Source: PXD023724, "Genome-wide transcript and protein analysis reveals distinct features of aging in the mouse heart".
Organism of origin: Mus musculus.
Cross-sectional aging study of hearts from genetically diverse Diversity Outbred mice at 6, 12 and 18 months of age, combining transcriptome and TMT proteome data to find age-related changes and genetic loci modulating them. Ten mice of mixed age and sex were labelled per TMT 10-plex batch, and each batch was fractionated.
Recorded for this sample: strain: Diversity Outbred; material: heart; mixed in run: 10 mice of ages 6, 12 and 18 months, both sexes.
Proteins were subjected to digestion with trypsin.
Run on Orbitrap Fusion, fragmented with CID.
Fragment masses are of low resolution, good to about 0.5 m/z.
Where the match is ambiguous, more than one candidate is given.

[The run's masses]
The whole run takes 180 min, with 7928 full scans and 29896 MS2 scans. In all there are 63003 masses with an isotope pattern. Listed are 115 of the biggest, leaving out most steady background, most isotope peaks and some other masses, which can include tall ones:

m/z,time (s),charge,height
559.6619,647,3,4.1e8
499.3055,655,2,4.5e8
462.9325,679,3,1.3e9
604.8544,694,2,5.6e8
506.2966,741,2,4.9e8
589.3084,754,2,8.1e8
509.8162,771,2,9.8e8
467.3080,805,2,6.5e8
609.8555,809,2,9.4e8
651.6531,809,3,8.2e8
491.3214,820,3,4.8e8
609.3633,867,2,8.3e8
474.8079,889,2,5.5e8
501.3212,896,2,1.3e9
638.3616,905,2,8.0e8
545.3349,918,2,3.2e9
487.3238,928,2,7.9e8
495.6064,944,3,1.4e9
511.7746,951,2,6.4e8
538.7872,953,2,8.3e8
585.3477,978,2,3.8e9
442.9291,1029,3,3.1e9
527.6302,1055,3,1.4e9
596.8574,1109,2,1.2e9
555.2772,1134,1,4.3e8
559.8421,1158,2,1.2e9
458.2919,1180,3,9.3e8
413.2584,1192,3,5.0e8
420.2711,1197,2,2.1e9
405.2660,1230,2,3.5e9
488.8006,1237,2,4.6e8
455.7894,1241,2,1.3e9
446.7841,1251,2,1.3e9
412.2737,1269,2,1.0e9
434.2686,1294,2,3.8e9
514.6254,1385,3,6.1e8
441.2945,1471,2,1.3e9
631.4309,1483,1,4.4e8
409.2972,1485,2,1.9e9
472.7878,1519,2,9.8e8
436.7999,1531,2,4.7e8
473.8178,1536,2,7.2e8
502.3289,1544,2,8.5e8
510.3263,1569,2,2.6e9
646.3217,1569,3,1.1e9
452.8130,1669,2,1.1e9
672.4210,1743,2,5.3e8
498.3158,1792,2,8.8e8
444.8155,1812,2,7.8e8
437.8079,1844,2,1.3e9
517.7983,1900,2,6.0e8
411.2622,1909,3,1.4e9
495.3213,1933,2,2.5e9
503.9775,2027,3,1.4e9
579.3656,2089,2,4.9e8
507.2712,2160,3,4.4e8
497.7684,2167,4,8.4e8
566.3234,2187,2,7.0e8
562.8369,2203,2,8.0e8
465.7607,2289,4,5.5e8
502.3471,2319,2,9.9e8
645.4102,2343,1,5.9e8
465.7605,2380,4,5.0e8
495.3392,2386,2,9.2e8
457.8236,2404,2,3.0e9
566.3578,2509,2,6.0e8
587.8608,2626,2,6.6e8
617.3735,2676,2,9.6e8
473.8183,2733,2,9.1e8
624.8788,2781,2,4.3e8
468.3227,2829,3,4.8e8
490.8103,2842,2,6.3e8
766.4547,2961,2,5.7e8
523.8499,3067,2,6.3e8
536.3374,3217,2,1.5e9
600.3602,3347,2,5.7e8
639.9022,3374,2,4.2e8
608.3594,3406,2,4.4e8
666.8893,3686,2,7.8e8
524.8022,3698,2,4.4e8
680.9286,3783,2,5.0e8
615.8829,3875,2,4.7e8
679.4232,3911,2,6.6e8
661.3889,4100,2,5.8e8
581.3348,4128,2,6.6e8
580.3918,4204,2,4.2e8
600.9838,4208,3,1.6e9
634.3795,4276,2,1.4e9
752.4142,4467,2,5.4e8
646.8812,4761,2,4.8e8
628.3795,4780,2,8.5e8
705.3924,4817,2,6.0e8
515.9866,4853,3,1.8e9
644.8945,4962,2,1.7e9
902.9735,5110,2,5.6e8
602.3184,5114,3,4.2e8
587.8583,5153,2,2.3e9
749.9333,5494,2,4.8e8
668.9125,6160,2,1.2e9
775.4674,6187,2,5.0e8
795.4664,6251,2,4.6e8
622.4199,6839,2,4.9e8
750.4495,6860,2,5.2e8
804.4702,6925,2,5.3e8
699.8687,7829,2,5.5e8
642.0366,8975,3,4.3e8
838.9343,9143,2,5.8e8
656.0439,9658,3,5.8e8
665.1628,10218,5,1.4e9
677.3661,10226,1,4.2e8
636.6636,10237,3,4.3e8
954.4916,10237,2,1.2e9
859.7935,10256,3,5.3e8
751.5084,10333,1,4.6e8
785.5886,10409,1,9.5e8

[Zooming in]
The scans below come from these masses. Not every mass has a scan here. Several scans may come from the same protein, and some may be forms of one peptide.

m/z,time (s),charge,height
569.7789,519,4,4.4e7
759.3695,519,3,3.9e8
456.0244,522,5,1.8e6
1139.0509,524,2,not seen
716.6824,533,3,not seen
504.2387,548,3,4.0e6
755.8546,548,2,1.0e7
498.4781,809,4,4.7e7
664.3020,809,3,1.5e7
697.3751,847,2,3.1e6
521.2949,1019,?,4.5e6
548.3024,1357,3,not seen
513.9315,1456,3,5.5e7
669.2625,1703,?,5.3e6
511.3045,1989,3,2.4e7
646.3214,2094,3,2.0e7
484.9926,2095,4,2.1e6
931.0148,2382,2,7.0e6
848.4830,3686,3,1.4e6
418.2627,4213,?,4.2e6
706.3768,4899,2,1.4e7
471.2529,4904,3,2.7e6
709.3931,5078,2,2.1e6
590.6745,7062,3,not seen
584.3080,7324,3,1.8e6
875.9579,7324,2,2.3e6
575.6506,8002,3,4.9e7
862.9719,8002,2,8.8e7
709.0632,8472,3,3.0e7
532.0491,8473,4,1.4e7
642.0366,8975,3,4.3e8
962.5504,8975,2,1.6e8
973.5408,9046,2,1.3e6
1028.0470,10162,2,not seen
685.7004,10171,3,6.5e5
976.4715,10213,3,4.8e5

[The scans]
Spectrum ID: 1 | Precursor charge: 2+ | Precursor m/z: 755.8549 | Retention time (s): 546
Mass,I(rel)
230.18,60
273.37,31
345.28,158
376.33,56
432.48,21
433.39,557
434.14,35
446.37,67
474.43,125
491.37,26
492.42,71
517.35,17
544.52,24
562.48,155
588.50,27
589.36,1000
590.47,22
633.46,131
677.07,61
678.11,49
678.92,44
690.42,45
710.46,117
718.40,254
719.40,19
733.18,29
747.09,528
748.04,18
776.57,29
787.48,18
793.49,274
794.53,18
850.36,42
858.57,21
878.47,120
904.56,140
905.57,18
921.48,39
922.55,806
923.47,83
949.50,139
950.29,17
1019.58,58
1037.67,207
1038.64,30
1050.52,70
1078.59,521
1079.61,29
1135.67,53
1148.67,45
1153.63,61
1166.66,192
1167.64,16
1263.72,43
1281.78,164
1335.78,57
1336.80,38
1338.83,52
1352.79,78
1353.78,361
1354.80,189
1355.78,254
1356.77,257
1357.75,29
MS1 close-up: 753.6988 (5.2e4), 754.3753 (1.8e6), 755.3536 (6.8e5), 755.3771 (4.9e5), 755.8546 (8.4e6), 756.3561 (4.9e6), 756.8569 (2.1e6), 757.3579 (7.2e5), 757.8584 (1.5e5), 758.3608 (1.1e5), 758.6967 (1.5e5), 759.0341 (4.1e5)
Possible sequences:
  [TMT6plex]-DEDEC[Carbamidomethyl]AEGK[TMT6plex]: 0.99
Protein: Fibrillin-1 (Fbn1, Q61554)
Peak assignments: 589.36: b3+, 922.55: y6+, 433.39: y2+, 747.09: prec-H2O++, 1078.59: b7+, 793.49: y5+, 718.40: b4+, 1037.67: y7+, 1166.66: y8+, 345.28: b1+, 562.48: y3+, 904.56: y6-H2O+, 949.50: b6+, 633.46: y4+, 474.43: b2+, 878.47: b5+, 923.47: y6+ isotope, 1050.52: a7+, 446.37: a2+, 1019.58: y7-H2O+, 376.33: y1+, 1135.67: b8+, 1148.67: y8-H2O+, 690.42: a4+, 850.36: a5+, 921.48: a6+, 1038.64: y7+ isotope, 776.57: y5-NH3+, 1079.61: b7+ isotope, 544.52: y3-H2O+, 590.47: b3+ isotope, 719.40: b4+ isotope, 794.53: y5+ isotope, 1167.64: y8+ isotope

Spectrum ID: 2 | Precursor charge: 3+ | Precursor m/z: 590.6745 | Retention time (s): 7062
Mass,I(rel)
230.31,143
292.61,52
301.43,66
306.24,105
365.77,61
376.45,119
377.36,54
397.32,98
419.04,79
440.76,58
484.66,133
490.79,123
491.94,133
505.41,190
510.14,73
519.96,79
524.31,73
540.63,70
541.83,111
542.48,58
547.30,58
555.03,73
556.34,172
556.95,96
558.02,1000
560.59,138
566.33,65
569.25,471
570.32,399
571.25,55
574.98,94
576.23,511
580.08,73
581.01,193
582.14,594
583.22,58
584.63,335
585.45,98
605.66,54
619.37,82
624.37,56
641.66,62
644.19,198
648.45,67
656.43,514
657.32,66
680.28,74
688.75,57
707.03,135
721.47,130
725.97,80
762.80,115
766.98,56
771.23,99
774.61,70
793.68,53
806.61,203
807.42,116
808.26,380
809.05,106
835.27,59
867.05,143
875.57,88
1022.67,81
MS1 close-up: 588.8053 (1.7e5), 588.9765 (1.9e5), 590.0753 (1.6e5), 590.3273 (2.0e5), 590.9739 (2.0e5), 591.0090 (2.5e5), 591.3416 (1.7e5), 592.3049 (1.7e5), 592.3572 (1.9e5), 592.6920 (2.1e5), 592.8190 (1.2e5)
Possible sequences: unknown

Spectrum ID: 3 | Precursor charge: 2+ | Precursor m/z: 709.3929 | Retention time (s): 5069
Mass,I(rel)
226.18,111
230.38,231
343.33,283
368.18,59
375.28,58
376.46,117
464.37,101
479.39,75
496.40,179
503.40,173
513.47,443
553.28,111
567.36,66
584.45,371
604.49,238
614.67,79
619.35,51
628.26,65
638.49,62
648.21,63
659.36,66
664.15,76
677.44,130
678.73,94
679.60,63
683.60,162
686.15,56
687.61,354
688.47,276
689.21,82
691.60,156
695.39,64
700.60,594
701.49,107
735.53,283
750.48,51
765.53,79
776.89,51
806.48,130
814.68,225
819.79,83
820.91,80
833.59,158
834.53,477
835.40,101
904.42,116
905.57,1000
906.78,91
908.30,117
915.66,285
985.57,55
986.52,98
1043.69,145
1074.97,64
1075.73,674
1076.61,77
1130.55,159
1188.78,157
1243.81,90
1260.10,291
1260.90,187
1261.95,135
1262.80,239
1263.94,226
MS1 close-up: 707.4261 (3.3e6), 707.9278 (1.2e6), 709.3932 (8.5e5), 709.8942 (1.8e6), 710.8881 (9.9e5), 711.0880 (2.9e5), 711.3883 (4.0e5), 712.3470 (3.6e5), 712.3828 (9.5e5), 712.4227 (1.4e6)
Possible sequences:
  [TMT6plex]-LC[Carbamidomethyl]TMVAPQLR: 0.99
Protein: Protein-cysteine N-palmitoyltransferase HHAT-like protein (Hhatl, Q9D1G3)
Peak assignments: 905.57: b6+, 1075.73: y9+, 700.60: prec-H2O++, 834.53: b5+, 513.47: y4+, 584.45: y5+, 915.66: y8+, 735.53: b4+, 343.33: b1+, 604.49: b3+, 814.68: y7+, 496.40: y4-NH3+, 503.40: b2+, 683.60: y6+, 835.40: b5+ isotope, 1243.81: b9+, 1076.61: y9+ isotope

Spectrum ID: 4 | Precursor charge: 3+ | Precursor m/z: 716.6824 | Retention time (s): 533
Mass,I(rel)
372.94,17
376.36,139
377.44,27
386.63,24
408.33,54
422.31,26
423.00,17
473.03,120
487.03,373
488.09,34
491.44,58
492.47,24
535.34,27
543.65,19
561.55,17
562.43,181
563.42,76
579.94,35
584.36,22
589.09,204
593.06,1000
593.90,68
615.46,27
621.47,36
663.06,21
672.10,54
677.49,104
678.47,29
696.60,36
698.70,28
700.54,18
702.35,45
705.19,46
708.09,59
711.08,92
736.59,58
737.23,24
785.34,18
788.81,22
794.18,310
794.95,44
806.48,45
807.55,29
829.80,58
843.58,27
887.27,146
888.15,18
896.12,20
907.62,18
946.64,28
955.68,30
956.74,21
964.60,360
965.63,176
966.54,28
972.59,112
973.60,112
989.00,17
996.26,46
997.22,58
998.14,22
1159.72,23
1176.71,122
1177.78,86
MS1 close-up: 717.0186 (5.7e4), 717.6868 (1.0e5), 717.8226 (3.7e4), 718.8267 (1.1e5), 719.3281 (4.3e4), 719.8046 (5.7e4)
Possible sequences:
  [TMT6plex]-REEQAEPDGTEDADK[TMT6plex]: 0.99
Protein: Myosin-6 (Myh6, Q02566)
Peak assignments: 593.06: b8++, 487.03: b6++, 964.60: y7+, 794.18: b12++, 589.09: y9++, 562.43: y3+, 965.63: y7+ isotope, 887.27: b14++, 376.36: y1+, 1176.71: y9+, 972.59: b6+, 677.49: y4+, 711.08: prec-H2O+++, 1177.78: y9+ isotope, 563.42: y3+ isotope, 736.59: b11++, 491.44: y2+, 672.10: b10++, 806.48: y5+, 621.47: b9++, 807.55: y5+ isotope, 678.47: y4+ isotope, 377.44: y1+ isotope, 843.58: b5+, 535.34: b7++, 422.31: b5++, 492.47: y2+ isotope

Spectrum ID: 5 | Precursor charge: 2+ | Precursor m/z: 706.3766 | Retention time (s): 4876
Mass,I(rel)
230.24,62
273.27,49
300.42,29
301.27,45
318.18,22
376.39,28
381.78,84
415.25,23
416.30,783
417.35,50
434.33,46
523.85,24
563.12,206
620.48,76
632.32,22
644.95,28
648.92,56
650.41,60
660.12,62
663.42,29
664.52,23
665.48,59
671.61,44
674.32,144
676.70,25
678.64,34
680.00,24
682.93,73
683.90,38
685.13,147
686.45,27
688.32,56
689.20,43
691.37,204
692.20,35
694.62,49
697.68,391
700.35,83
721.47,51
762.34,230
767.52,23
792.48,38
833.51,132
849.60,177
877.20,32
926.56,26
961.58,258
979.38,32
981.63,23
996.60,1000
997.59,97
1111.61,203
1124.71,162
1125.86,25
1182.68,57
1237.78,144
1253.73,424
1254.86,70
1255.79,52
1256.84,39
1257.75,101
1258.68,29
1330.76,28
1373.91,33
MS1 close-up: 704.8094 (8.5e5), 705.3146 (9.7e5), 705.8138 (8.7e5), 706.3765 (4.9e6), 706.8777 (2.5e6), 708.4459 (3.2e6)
Possible sequences:
  [TMT6plex]-ADFGAAAQYLR: 0.99
Protein: Myosin-6 (Myh6, Q02566)
Peak assignments: 996.60: y9+, 416.30: b2+, 697.68: prec-H2O++, 961.58: b8+, 762.34: b6+, 563.12: b3+, 691.37: b5+, 1111.61: y10+, 849.60: y8+, 1124.71: b9+, 1237.78: b10+, 833.51: b7+, 997.59: y9+ isotope, 620.48: b4+, 650.41: y5+, 721.47: y6+, 417.35: b2+ isotope, 273.27: a1+, 434.33: y3-NH3+, 301.27: b1+, 792.48: y7+, 692.20: b5+ isotope, 663.42: a5+, 1125.86: b9+ isotope

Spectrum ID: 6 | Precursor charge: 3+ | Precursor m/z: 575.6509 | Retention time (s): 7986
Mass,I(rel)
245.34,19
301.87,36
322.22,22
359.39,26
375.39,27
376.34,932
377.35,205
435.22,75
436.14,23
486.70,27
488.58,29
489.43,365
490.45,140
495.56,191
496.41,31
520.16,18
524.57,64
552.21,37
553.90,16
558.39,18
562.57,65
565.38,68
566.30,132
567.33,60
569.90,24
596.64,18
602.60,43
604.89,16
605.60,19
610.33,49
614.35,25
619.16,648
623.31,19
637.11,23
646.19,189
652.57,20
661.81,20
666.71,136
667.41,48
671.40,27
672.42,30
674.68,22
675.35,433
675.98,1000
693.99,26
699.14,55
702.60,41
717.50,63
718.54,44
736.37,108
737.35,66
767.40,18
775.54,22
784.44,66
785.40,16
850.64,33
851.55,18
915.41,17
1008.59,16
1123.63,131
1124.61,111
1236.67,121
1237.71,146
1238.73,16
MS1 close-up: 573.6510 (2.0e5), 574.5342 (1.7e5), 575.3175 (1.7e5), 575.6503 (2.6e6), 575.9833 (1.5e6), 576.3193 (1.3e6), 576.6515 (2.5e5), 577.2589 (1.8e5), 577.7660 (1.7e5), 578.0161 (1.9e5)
Possible sequences:
  SAYLMGLNSADLLK[TMT6plex]: 0.99
Protein: Myosin-6 (Myh6, Q02566) (or a close relative)
Peak assignments: 376.34: y1+, 619.16: b12++, 675.35: b13++, 489.43: y2+, 377.35: y1+ isotope, 495.56: y7++, 646.19: y10++, 490.45: y2+ isotope, 666.71: b13-H2O++, 566.30: b5+, 1123.63: b11+, 1236.67: b12+, 1124.61: b11+ isotope, 736.37: b7+, 435.22: b4+, 737.35: b7+ isotope, 717.50: y4+, 567.33: b5+ isotope, 602.60: y3+, 702.60: y11++, 301.87: y3++, 436.14: b4+ isotope, 322.22: b3+, 623.31: b6+, 1008.59: b10+

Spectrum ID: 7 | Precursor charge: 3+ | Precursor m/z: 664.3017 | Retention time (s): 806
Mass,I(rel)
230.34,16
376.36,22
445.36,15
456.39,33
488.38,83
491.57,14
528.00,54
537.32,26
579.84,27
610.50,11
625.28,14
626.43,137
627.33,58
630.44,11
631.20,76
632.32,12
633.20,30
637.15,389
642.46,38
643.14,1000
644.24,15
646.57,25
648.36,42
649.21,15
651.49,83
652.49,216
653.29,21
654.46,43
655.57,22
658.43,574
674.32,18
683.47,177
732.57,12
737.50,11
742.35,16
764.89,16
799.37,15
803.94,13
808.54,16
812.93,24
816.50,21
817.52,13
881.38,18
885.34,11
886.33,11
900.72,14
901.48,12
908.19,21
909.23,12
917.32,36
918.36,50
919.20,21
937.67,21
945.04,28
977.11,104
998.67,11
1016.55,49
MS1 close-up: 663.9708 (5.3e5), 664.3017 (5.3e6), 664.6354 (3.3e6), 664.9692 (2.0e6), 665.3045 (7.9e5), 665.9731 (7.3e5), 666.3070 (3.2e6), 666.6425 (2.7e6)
Possible sequences:
  [TMT6plex]-HSGDFGADAQGAM[Oxidation]SK[TMT6plex] with a calcium ion in place of two protons (+37.947 Da); the site is not settled: 0.90
Protein: Myoglobin (Mb, P04247)
Peak assignments: 658.43: prec-H2O+++, 683.47: y11++, 626.43: b4+, 528.00: b8++, 812.93: y14++, 376.36: y1+, 937.67: y7+

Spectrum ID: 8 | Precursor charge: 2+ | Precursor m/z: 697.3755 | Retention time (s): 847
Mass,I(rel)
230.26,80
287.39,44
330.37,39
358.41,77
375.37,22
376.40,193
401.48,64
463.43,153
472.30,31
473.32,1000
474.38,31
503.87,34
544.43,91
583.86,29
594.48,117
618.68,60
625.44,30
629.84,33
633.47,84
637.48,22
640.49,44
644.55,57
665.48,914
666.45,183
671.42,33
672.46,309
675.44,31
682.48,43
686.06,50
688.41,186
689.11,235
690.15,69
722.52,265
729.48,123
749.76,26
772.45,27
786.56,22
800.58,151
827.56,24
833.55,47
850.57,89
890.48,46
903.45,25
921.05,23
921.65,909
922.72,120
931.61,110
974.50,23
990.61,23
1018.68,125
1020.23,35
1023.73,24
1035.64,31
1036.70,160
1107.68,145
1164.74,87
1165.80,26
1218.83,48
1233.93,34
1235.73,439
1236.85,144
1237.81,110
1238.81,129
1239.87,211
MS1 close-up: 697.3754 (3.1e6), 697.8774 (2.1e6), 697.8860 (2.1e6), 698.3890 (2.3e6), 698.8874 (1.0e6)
Possible sequences:
  [TMT6plex]-GADAQGAMSK[TMT6plex]: 0.99
Protein: Myoglobin (Mb, P04247)
Peak assignments: 473.32: b3+, 665.48: y4+, 921.65: y7+, 672.46: b5+, 722.52: y5+, 376.40: y1+, 688.41: prec-H2O++, 666.45: y4+ isotope, 1036.70: y8+, 463.43: y2+, 800.58: b7+, 1107.68: y9+, 1018.68: b9+ or y8-H2O+, 729.48: b6+, 922.72: y7+ isotope, 594.48: y3+, 931.61: b8+, 544.43: b4+, 850.57: y6+, 644.55: a5+, 833.55: y6-NH3+, 287.39: b1+, 330.37: a2+, 474.38: b3+ isotope, 990.61: a9+

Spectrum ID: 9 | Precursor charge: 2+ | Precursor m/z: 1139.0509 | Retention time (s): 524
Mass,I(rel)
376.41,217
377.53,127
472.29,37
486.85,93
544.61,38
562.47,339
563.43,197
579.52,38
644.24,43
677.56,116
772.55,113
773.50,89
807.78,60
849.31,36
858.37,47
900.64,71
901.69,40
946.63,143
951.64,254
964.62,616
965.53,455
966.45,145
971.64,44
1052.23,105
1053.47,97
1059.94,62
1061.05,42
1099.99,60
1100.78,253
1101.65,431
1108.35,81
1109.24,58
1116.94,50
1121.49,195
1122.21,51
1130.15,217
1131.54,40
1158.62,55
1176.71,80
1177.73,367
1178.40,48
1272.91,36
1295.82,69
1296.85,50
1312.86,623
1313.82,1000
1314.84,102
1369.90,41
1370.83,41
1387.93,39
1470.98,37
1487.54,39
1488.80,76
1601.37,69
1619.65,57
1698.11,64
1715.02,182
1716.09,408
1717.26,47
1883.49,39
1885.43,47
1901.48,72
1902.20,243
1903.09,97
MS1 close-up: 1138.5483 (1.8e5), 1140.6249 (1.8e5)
Possible sequences:
  [TMT6plex]-QREEQAEPDGTEDADK[TMT6plex] isolated at M+1: 0.98
Protein: Myosin-6 (Myh6, Q02566)
Peak assignments: 1312.86: b9+, 964.62: y7+, 965.53: y7+ isotope, 562.47: y3+, 1100.78: b7+, 376.41: y1+, 1715.02: b13+, 946.63: y7-H2O+, 677.56: y4+, 772.55: b4+, 1176.71: y9+, 900.64: b5+, 1295.82: b9-NH3+, 1158.62: y9-H2O+, 1296.85: b9-NH3+ isotope, 971.64: b6+, 1369.90: b10+, 1370.83: b10+ isotope, 901.69: b5+ isotope, 544.61: y3-H2O+, 1470.98: b11+

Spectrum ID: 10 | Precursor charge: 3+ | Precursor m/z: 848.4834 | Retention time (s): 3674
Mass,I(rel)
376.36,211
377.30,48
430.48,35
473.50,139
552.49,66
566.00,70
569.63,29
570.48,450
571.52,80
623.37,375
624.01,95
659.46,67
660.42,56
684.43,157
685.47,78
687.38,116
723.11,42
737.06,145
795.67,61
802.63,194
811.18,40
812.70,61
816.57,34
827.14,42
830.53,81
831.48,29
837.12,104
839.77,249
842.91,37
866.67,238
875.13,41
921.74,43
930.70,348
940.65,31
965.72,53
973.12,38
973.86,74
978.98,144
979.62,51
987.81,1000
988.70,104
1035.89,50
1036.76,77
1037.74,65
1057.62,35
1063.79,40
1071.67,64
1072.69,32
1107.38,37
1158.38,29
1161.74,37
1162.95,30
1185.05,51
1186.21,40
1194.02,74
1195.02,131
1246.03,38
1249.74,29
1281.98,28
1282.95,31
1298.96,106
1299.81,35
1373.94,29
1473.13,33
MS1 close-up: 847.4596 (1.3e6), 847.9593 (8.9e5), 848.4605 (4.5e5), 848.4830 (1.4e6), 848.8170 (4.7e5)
Possible sequences:
  [TMT6plex]-TVTIK[TMT6plex]EDQVMQQNPPK[TMT6plex]: 0.99
Protein: Myosin-6 (Myh6, Q02566)
Peak assignments: 987.81: b13++, 570.48: y3+, 623.37: b7++, 930.70: b12++, 866.67: b11++, 376.36: y1+, 802.63: b10++, 684.43: y4+, 737.06: b9++, 978.98: b13-H2O++ or b13-NH3++, 473.50: y2+, 687.38: b8++, 1298.96: y9+, 571.52: y3+ isotope, 685.47: y4+ isotope, 566.00: b6++, 552.49: y3-H2O+, 1071.67: y7+, 812.70: y5+, 377.30: y1+ isotope, 1107.38: y15++, 1057.62: y14++, 1299.81: y9+ isotope, 430.48: b2+, 1473.13: b9+, 1072.69: y7+ isotope, 940.65: y6+, 1373.94: b8+

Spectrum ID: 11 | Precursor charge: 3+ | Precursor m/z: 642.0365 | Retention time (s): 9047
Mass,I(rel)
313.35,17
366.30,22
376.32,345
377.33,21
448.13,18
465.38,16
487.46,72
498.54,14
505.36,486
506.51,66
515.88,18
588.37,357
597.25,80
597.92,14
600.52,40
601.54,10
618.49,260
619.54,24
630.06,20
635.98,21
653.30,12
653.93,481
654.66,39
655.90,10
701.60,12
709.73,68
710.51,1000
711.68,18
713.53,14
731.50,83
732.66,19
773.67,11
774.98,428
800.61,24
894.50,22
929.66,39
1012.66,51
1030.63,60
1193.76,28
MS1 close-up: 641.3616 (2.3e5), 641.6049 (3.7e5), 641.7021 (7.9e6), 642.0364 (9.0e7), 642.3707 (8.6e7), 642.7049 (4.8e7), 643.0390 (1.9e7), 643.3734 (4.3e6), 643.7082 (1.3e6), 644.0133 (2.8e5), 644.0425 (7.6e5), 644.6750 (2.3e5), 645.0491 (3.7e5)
Possible sequences:
  [TMT6plex]-LASADIETYLLEK[TMT6plex]: 0.99
Protein: Myosin-6 (Myh6, Q02566) (or a close relative)
Peak assignments: 710.51: b11++, 505.36: y2+, 653.93: b10++, 774.98: b12++, 588.37: b9-H2O++, 376.32: y1+, 618.49: y3+, 731.50: y4+, 597.25: b9++, 487.46: y2-H2O+, 506.51: y2+ isotope, 1030.63: b8+, 1012.66: b8-H2O+, 600.52: y3-H2O+, 929.66: b7+, 1193.76: b9+, 800.61: b6+, 894.50: y5+, 366.30: y4++, 377.33: y1+ isotope, 732.66: y4+ isotope, 601.54: y3-H2O+ isotope

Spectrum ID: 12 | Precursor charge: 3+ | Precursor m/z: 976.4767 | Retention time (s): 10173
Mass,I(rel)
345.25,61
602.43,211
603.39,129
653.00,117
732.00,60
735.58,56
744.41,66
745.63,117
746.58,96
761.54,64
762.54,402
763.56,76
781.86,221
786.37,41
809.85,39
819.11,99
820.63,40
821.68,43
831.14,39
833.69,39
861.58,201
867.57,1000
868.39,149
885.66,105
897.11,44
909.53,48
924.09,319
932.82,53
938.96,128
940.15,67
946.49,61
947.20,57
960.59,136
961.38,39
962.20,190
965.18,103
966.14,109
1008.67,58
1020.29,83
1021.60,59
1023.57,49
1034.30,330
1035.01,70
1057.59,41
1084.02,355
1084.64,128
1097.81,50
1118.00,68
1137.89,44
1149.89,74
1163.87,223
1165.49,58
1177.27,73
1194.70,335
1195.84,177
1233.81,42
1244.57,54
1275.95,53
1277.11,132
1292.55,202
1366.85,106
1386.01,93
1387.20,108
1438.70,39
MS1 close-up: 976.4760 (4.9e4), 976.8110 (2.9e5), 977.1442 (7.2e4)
Possible sequences:
  [TMT6plex]-DSFRPSAGWAWAGDWFVC[Carbamidomethyl]PEK[TMT6plex]: 0.99
Protein: Dysferlin (Dysf, Q9ESD7)
Peak assignments: 867.57: b14++, 762.54: y4+, 1084.02: b17++, 1194.70: y7+, 1034.30: b16++, 1163.87: b18++, 781.86: b12++, 602.43: y3+, 1292.55: y20++, 861.58: y5+, 1195.84: y7+ isotope, 960.59: b15++ or y14-H2O++, 653.00: b10++, 1366.85: y9+, 763.56: y4+ isotope, 744.41: y4-H2O+, 345.25: b1+, 1008.67: y6+, 735.58: b4+, 1233.81: b9+

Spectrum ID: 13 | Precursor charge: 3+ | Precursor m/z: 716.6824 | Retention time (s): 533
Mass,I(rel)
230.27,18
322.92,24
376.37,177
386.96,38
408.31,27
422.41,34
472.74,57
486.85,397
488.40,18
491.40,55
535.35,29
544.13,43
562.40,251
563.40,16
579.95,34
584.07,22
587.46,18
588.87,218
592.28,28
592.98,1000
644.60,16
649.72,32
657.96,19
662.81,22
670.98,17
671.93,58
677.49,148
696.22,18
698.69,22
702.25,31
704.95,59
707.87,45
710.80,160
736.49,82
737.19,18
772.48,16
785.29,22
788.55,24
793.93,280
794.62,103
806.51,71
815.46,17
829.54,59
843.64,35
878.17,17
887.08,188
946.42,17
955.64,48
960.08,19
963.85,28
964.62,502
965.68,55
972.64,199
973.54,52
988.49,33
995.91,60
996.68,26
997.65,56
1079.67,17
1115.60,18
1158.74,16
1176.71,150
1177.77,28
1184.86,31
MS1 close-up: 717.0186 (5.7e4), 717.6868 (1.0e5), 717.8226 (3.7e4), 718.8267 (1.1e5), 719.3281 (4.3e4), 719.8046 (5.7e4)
The same precursor as scan 4 and at about the same time. The peaks in common include scan 4's y1+, y2+, y3+, y4+, y5+, y7+, y9+ and y9++.
Possible sequences:
  [TMT6plex]-REEQAEPDGTEDADK[TMT6plex]: 0.99
Protein: Myosin-6 (Myh6, Q02566)
Peak assignments: 592.98: b8++, 964.62: y7+, 486.85: b6++, 793.93: b12++, 562.40: y3+, 588.87: y9++, 972.64: b6+, 887.08: b14++, 376.37: y1+, 710.80: prec-H2O+++, 1176.71: y9+, 677.49: y4+, 736.49: b11++, 806.51: y5+, 829.54: b13++, 671.93: b10++, 965.68: y7+ isotope, 491.40: y2+, 973.54: b6+ isotope, 955.64: b6-NH3+, 386.96: b4++, 843.64: b5+, 579.95: y9-H2O++, 422.41: b5++, 535.35: b7++, 1177.77: y9+ isotope, 788.55: y5-H2O+, 322.92: b3++, 1079.67: y8+, 772.48: b4+, 563.40: y3+ isotope

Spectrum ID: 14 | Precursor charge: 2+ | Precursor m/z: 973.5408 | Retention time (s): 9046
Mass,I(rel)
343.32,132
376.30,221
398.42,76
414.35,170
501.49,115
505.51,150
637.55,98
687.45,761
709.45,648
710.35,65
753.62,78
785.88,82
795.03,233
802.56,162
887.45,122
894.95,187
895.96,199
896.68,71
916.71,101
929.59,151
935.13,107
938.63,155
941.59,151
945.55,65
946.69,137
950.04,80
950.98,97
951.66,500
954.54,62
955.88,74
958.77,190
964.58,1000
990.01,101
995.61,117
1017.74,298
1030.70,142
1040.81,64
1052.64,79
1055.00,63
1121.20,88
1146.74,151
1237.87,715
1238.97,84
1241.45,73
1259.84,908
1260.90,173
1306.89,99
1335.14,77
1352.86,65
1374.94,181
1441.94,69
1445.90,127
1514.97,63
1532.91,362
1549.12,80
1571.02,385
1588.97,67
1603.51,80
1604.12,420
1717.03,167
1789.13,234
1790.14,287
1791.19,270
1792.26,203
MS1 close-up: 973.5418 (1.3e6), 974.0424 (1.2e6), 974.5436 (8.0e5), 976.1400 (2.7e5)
Possible sequences: unassigned

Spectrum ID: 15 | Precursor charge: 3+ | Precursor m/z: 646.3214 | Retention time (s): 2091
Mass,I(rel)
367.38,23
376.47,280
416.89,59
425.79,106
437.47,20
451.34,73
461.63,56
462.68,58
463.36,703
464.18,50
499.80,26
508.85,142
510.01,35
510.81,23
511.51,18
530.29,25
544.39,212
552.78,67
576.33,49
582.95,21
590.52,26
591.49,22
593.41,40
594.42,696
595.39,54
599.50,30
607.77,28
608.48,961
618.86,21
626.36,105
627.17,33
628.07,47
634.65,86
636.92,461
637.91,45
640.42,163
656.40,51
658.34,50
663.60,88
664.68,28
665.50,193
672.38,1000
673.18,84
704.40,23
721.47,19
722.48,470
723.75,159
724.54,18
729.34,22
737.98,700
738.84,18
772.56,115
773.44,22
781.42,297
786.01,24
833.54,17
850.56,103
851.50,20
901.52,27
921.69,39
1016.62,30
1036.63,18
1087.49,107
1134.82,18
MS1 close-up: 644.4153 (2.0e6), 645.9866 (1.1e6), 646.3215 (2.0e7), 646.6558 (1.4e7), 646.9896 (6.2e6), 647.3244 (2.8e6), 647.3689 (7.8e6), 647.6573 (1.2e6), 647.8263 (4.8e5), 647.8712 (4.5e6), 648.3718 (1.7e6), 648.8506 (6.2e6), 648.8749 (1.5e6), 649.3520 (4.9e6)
Compared with scan 8, the neutral mass is about 543.21 Da heavier. Shared peaks include that scan's y1+, y2+, y3+, y4+, y5+, y6+, y7+ and y8+. Moved by the same mass: that scan's b3+ to 1016.62 (b8+ here), b4+ to 1087.49 (b9+ here).
Possible sequences:
  [TMT6plex]-HSGDFGADAQGAMSK[TMT6plex]: 0.99
Protein: Myoglobin (Mb, P04247)
Peak assignments: 672.38: b12++, 608.48: b10++, 463.36: y2+, 737.98: b13++, 594.42: y3+, 722.48: y5+, 636.92: b11++, 781.42: b14++, 376.47: y1+, 544.39: b9++, 665.50: y4+, 640.42: prec-H2O+++, 508.85: b8++, 772.56: b14-H2O++, 1087.49: b9+, 425.79: y6++, 626.36: b4+, 850.56: y6+, 663.60: b12-H2O++, 451.34: b7++, 595.39: y3+ isotope, 656.40: y11++, 464.18: y2+ isotope, 576.33: y3-H2O+, 921.69: y7+, 627.17: b4+ isotope, 1016.62: b8+, 901.52: b7+, 499.80: b8-H2O++, 786.01: y14++, 367.38: b1+, 582.95: y10++, 851.50: y6+ isotope, 1036.63: y8+

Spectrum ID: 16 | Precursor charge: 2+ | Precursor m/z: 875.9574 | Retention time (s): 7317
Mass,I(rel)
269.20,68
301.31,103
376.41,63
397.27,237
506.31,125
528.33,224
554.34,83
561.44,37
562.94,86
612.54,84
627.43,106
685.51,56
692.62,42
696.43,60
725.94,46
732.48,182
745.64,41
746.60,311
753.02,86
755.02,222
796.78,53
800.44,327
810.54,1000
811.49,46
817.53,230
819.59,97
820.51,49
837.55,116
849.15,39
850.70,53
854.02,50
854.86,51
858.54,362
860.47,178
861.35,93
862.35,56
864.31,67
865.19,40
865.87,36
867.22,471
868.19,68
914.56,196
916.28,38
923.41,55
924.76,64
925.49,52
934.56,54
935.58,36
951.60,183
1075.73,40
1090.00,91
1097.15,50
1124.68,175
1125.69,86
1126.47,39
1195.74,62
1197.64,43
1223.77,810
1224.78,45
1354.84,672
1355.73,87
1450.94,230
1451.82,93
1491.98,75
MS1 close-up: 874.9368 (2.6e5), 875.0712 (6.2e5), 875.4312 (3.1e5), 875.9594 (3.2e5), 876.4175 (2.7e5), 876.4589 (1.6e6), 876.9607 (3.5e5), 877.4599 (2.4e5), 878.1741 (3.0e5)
Possible sequences:
  [TMT6plex]-APGVMDNPLVMHQL: 0.99
Protein: Myosin-6 (Myh6, Q02566)
Peak assignments: 810.54: b13++, 1223.77: b10+, 1354.84: b11+, 867.22: prec-H2O++, 800.44: b6+, 746.60: b12++, 397.27: y3+, 1450.94: y13+, 528.33: y4+, 914.56: b7+, 951.60: y8+, 1124.68: b9+, 837.55: y7+, 627.43: y5+, 301.31: b1+, 1451.82: y13+ isotope, 1355.73: b11+ isotope, 1125.69: b9+ isotope, 554.34: b4+, 1491.98: b12+, 1195.74: a10+, 685.51: b5+, 934.56: y8-NH3+, 725.94: y13++, 1224.78: b10+ isotope, 1197.64: y10+, 935.58: y8-NH3+ isotope

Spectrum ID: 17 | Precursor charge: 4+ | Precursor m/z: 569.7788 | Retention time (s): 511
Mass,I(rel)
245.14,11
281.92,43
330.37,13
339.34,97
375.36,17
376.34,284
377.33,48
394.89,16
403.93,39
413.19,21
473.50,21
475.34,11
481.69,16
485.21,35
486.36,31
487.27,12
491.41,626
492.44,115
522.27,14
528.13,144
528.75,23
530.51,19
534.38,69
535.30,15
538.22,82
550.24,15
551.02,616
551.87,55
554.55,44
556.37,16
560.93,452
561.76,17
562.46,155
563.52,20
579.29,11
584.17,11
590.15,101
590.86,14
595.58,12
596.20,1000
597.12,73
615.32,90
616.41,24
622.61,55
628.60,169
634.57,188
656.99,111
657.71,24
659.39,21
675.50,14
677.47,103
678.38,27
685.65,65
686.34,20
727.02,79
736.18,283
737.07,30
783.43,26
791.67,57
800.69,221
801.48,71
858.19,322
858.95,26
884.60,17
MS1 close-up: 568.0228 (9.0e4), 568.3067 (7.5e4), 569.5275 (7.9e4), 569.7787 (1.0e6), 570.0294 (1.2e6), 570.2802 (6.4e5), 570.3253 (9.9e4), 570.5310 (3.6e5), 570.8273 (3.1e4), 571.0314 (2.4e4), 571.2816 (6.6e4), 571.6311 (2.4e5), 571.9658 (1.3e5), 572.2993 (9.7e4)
Compared with scan 4, this peptide measures about 128.06 Da heavier. Shared peaks include scan 4's y1+, y2+, y3+ and y4+. Shifted by that mass, divided by the ion's charge: scan 4's b6++ to 551.02 (b7++ here), b8++ to 656.99 (b9++ here), b9++ to 685.65 (b10++ here), b10++ to 736.18 (b11++ here), b11++ to 800.69 (b12++ here).
Possible sequences:
  [TMT6plex]-QREEQAEPDGTEDADK[TMT6plex]: 0.99
Protein: Myosin-6 (Myh6, Q02566)
Peak assignments: 491.41: y2+, 551.02: b7++, 858.19: b13++, 376.34: y1+, 736.18: b11++, 800.69: b12++, 562.46: y3+, 492.44: y2+ isotope, 656.99: b9++, 677.47: y4+, 339.34: y4++, 615.32: a3+, 685.65: b10++, 377.33: y1+ isotope, 281.92: y3++, 403.93: y5++, 678.38: y4+ isotope, 659.39: y4-H2O+, 563.52: y3+ isotope

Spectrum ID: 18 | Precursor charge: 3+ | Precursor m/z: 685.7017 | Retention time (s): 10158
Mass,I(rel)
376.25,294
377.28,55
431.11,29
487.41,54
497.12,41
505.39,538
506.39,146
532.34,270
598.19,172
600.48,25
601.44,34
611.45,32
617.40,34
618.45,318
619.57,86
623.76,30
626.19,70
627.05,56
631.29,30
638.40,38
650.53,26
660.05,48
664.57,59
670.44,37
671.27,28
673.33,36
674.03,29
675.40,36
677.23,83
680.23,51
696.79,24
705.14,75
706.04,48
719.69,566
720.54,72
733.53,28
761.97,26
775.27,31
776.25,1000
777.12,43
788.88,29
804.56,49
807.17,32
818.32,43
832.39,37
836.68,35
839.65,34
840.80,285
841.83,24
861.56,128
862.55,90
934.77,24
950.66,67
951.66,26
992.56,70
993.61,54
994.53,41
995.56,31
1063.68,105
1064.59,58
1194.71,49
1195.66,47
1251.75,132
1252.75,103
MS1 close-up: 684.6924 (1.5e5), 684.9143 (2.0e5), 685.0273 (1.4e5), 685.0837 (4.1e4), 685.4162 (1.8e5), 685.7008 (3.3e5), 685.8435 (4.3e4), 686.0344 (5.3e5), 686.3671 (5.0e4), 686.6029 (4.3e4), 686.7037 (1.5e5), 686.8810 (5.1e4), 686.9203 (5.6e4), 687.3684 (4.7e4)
Possible sequences:
  [TMT6plex]-AGTVDYNIMGWLEK[TMT6plex]: 0.99
Protein: Myosin-6 (Myh6, Q02566)
Peak assignments: 776.25: b12++, 719.69: b11++, 505.39: y2+, 618.45: y3+, 376.25: y1+, 840.80: b13++ or y12-H2O++, 532.34: b8++, 598.19: b9++, 506.39: y2+ isotope, 1251.75: b10+, 861.56: y5+, 1063.68: b8+, 1252.75: b10+ isotope, 862.55: y5+ isotope, 619.57: y3+ isotope, 992.56: y6+, 950.66: b7+, 1064.59: b8+ isotope, 377.28: y1+ isotope, 993.61: y6+ isotope, 487.41: y2-H2O+, 1194.71: b9+, 804.56: y4+, 673.33: b5+, 951.66: b7+ isotope, 600.48: y3-H2O+

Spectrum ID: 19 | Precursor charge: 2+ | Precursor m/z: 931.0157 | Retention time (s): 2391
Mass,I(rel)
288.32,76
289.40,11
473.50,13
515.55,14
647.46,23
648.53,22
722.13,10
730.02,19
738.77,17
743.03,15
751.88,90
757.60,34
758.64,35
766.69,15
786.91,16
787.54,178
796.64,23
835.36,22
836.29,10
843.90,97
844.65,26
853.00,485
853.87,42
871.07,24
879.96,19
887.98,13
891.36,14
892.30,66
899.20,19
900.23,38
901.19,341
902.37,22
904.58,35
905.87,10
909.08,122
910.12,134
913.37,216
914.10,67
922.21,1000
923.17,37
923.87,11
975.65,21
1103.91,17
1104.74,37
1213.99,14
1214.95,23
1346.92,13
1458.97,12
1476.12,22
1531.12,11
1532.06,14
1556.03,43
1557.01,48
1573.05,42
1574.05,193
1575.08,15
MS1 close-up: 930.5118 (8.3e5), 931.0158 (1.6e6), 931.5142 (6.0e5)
Possible sequences:
  [TMT6plex]-ERLEAQTRPFDIR isolated at M+1: 0.95
  [TMT6plex]-ERLEAQ[Deamidated]TRPFDIR: 0.05
The 1 Da shift has two readings: isotope or deamidation.
Protein: Myosin-6 (Myh6, Q02566)
Peak assignments (first sequence): 843.90: b12++, 751.88: y12++, 288.32: y2+, 1557.01: b11-NH3+ isotope, 1556.03: b11-NH3+, 1573.05: b11+, 904.58: y7+, 757.60: b4+, 647.46: y5+

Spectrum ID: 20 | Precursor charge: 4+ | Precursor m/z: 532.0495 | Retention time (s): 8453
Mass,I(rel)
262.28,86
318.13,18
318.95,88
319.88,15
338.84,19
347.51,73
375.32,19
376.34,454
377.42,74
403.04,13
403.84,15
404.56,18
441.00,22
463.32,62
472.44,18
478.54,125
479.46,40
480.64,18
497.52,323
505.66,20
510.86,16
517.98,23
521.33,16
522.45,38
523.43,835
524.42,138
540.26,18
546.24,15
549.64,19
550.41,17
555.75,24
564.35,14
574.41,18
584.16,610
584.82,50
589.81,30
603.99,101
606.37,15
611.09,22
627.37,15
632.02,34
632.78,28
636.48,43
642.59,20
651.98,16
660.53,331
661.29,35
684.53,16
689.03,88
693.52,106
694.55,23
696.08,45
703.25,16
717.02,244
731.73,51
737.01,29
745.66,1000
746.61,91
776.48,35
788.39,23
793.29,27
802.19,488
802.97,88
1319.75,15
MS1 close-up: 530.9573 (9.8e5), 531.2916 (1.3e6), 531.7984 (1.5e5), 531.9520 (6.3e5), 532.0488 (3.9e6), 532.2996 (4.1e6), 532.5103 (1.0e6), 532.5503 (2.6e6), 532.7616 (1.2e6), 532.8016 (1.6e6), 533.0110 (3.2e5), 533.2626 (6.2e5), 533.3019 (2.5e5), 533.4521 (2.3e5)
Possible sequences:
  VEADLAGHGQEVLIGLFK[TMT6plex]: 0.99
Protein: Myoglobin (Mb, P04247)
Peak assignments: 745.66: b15++, 523.43: y2+, 802.19: b16++, 376.34: y1+, 660.53: b13++, 717.02: b14++, 524.42: y2+ isotope, 693.52: y4+, 603.99: b12++, 318.95: y3++, 262.28: y2++, 377.42: y1+ isotope, 347.51: y4++, 636.48: y3+, 694.55: y4+ isotope, 1319.75: b13+

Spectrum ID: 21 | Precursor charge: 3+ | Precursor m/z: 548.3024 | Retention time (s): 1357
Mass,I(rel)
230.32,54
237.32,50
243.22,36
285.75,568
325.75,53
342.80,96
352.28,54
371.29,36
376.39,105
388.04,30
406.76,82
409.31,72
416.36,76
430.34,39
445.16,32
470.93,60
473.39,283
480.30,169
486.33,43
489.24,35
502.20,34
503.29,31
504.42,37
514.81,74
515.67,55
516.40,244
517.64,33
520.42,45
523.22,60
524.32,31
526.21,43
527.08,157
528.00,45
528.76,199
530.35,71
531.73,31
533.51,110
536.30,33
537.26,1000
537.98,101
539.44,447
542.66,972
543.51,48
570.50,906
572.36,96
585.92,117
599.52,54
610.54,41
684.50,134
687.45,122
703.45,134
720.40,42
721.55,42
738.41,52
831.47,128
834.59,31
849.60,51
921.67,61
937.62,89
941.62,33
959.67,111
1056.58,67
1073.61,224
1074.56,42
Relative to scan 10, this peptide measures about 900.54 Da lighter. The peaks in common include scan 10's y1+, y2+, y3+ and y4+. Moved by the same mass, divided by the ion's charge: scan 10's b9+ to 572.36 (b3+ here), b11++ to 416.36 (b5++ here), b12++ to 480.30 (b6++ here), b13++ to 537.26 (b7++ here).
Possible sequences:
  [TMT6plex]-DQVMQQNPPK[TMT6plex]: 0.99
Protein: Myosin-6 (Myh6, Q02566) (or a close relative)
Peak assignments: 537.26: b7++, 542.66: prec-H2O+++, 570.50: y3+, 285.75: y3++, 473.39: y2+, 1073.61: b7+, 480.30: b6++, 703.45: b4+, 684.50: y4+, 831.47: b5+, 585.92: y8++ or b8++, 959.67: b6+, 376.39: y1+, 342.80: y4++, 572.36: b3+, 406.76: y5++, 416.36: b5++, 1056.58: b7-NH3+, 470.93: y6++, 1074.56: b7+ isotope, 536.30: y7++

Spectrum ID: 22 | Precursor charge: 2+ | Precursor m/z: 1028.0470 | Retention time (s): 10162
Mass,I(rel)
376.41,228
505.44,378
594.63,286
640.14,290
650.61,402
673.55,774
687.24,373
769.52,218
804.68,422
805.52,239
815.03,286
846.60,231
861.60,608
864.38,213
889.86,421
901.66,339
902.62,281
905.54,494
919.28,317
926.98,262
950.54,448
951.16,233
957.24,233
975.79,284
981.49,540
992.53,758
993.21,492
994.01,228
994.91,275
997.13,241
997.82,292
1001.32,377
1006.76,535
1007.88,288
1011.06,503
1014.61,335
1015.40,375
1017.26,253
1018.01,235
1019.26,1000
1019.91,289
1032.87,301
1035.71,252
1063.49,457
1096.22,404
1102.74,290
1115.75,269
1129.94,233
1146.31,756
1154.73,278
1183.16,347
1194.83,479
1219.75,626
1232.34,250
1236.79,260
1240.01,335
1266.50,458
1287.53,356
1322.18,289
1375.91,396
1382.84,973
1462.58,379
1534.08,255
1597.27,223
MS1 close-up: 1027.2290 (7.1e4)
The same neutral mass as scan 18, at another charge and at about the same time. Recurring here: scan 18's b7+, b8+, b9+, y1+, y2+, y4+, y5+ and y6+.
Possible sequences:
  [TMT6plex]-AGTVDYNIMGWLEK[TMT6plex]: 0.99
Protein: Myosin-6 (Myh6, Q02566)
Peak assignments: 1019.26: prec-H2O++, 1382.84: y9+, 673.55: b5+, 992.53: y6+, 1219.75: y8+, 861.60: y5+, 1194.83: b9+, 1063.49: b8+, 950.54: b7+, 804.68: y4+, 505.44: y2+, 1035.71: a8+, 805.52: y4+ isotope, 376.41: y1+

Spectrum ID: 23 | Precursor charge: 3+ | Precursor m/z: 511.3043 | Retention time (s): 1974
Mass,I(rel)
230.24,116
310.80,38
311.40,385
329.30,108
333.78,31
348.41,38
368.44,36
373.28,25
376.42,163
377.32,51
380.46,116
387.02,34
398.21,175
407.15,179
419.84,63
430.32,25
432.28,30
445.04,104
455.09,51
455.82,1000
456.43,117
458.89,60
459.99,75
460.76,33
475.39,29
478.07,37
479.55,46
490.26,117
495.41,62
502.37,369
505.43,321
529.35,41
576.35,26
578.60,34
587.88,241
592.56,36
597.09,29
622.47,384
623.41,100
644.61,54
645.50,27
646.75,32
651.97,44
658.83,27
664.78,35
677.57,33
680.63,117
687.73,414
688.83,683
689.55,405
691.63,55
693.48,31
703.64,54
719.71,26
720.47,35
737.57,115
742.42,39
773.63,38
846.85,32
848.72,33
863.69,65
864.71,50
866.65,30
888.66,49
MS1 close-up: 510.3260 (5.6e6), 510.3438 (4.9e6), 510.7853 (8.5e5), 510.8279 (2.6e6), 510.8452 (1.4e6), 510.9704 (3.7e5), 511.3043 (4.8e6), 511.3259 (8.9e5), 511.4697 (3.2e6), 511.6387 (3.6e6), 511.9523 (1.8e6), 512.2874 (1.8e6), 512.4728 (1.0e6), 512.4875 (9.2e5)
Possible sequences:
  [TMT6plex]-K[TMT6plex]GEDFVK[TMT6plex] and a sodium ion in place of a proton (+21.982 Da), position not fixed by the fragments: 0.90
Protein: Malate dehydrogenase, mitochondrial (Mdh2, P08249)
Peak assignments: 455.82: b4++, 622.47: y3+, 505.43: prec-H2O+++, 376.42: y1+, 380.46: y4++, 445.04: y5++, 623.41: y3+ isotope, 644.61: b2+, 377.32: y1+ isotope, 888.66: y5+, 773.63: b3+, 475.39: y2+, 645.50: b2+ isotope

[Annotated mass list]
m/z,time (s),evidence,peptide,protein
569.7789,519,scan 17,[TMT6plex]-QREEQAEPDGTEDADK[TMT6plex],Myh6
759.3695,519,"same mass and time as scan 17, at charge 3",[TMT6plex]-QREEQAEPDGTEDADK[TMT6plex],Myh6
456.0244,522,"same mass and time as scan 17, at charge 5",[TMT6plex]-QREEQAEPDGTEDADK[TMT6plex],Myh6
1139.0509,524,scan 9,[TMT6plex]-QREEQAEPDGTEDADK[TMT6plex] isolated at M+1,Myh6
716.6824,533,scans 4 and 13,[TMT6plex]-REEQAEPDGTEDADK[TMT6plex],Myh6
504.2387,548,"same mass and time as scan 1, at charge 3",[TMT6plex]-DEDEC[Carbamidomethyl]AEGK[TMT6plex],Fbn1
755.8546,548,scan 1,[TMT6plex]-DEDEC[Carbamidomethyl]AEGK[TMT6plex],Fbn1
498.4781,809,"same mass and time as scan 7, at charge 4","[TMT6plex]-HSGDFGADAQGAM[Oxidation]SK[TMT6plex] plus a calcium ion in place of two protons (+37.947 Da), site not determined",Mb
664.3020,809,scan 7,"[TMT6plex]-HSGDFGADAQGAM[Oxidation]SK[TMT6plex] and a calcium ion in place of two protons (+37.947 Da), position not fixed by the fragments",Mb
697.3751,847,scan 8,[TMT6plex]-GADAQGAMSK[TMT6plex],Mb
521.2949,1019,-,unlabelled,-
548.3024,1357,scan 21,[TMT6plex]-DQVMQQNPPK[TMT6plex],Myh6 (or a close relative)
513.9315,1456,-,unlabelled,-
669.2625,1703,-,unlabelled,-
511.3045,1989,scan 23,[TMT6plex]-K[TMT6plex]GEDFVK[TMT6plex] with a sodium ion in place of a proton (+21.982 Da) (unlocalised),Mdh2
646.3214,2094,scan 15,[TMT6plex]-HSGDFGADAQGAMSK[TMT6plex],Mb
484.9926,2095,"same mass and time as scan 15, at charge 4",[TMT6plex]-HSGDFGADAQGAMSK[TMT6plex],Mb
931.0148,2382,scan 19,[TMT6plex]-ERLEAQTRPFDIR isolated at M+1,Myh6
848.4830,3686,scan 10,[TMT6plex]-TVTIK[TMT6plex]EDQVMQQNPPK[TMT6plex],Myh6
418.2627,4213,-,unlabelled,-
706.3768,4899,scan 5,[TMT6plex]-ADFGAAAQYLR,Myh6
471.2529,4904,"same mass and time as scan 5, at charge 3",[TMT6plex]-ADFGAAAQYLR,Myh6
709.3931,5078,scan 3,[TMT6plex]-LC[Carbamidomethyl]TMVAPQLR,Hhatl
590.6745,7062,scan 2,unlabelled,-
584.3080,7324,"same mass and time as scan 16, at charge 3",[TMT6plex]-APGVMDNPLVMHQL,Myh6
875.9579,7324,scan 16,[TMT6plex]-APGVMDNPLVMHQL,Myh6
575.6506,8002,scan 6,SAYLMGLNSADLLK[TMT6plex],Myh6 (or a close relative)
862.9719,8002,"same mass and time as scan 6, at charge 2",SAYLMGLNSADLLK[TMT6plex],Myh6 (or a close relative)
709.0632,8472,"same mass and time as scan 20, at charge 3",VEADLAGHGQEVLIGLFK[TMT6plex],Mb
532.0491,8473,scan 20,VEADLAGHGQEVLIGLFK[TMT6plex],Mb
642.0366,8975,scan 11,[TMT6plex]-LASADIETYLLEK[TMT6plex],Myh6 (or a close relative)
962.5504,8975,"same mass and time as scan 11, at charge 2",[TMT6plex]-LASADIETYLLEK[TMT6plex],Myh6 (or a close relative)
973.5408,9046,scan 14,unlabelled,-
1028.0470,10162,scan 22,[TMT6plex]-AGTVDYNIMGWLEK[TMT6plex],Myh6
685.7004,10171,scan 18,[TMT6plex]-AGTVDYNIMGWLEK[TMT6plex],Myh6
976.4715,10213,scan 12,[TMT6plex]-DSFRPSAGWAWAGDWFVC[Carbamidomethyl]PEK[TMT6plex],Dysf

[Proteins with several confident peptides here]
- Scans 4, 5, 6, 9, 10, 11, 13, 16, 17, 18, 19, 21 and 22: 10 peptides of Myosin-6 (Myh6, Q02566). These scans cover residues 7-17, 22-34, 68-83, 259-271, 369-398, 584-597 and 682-695 of its 1938 residues. 3 of the peptides could also come from a close relative.
- Scans 7, 8, 15 and 20: 3 peptides of Myoglobin (Mb, P04247). These scans cover residues 18-35 and 120-134 of its 154 residues.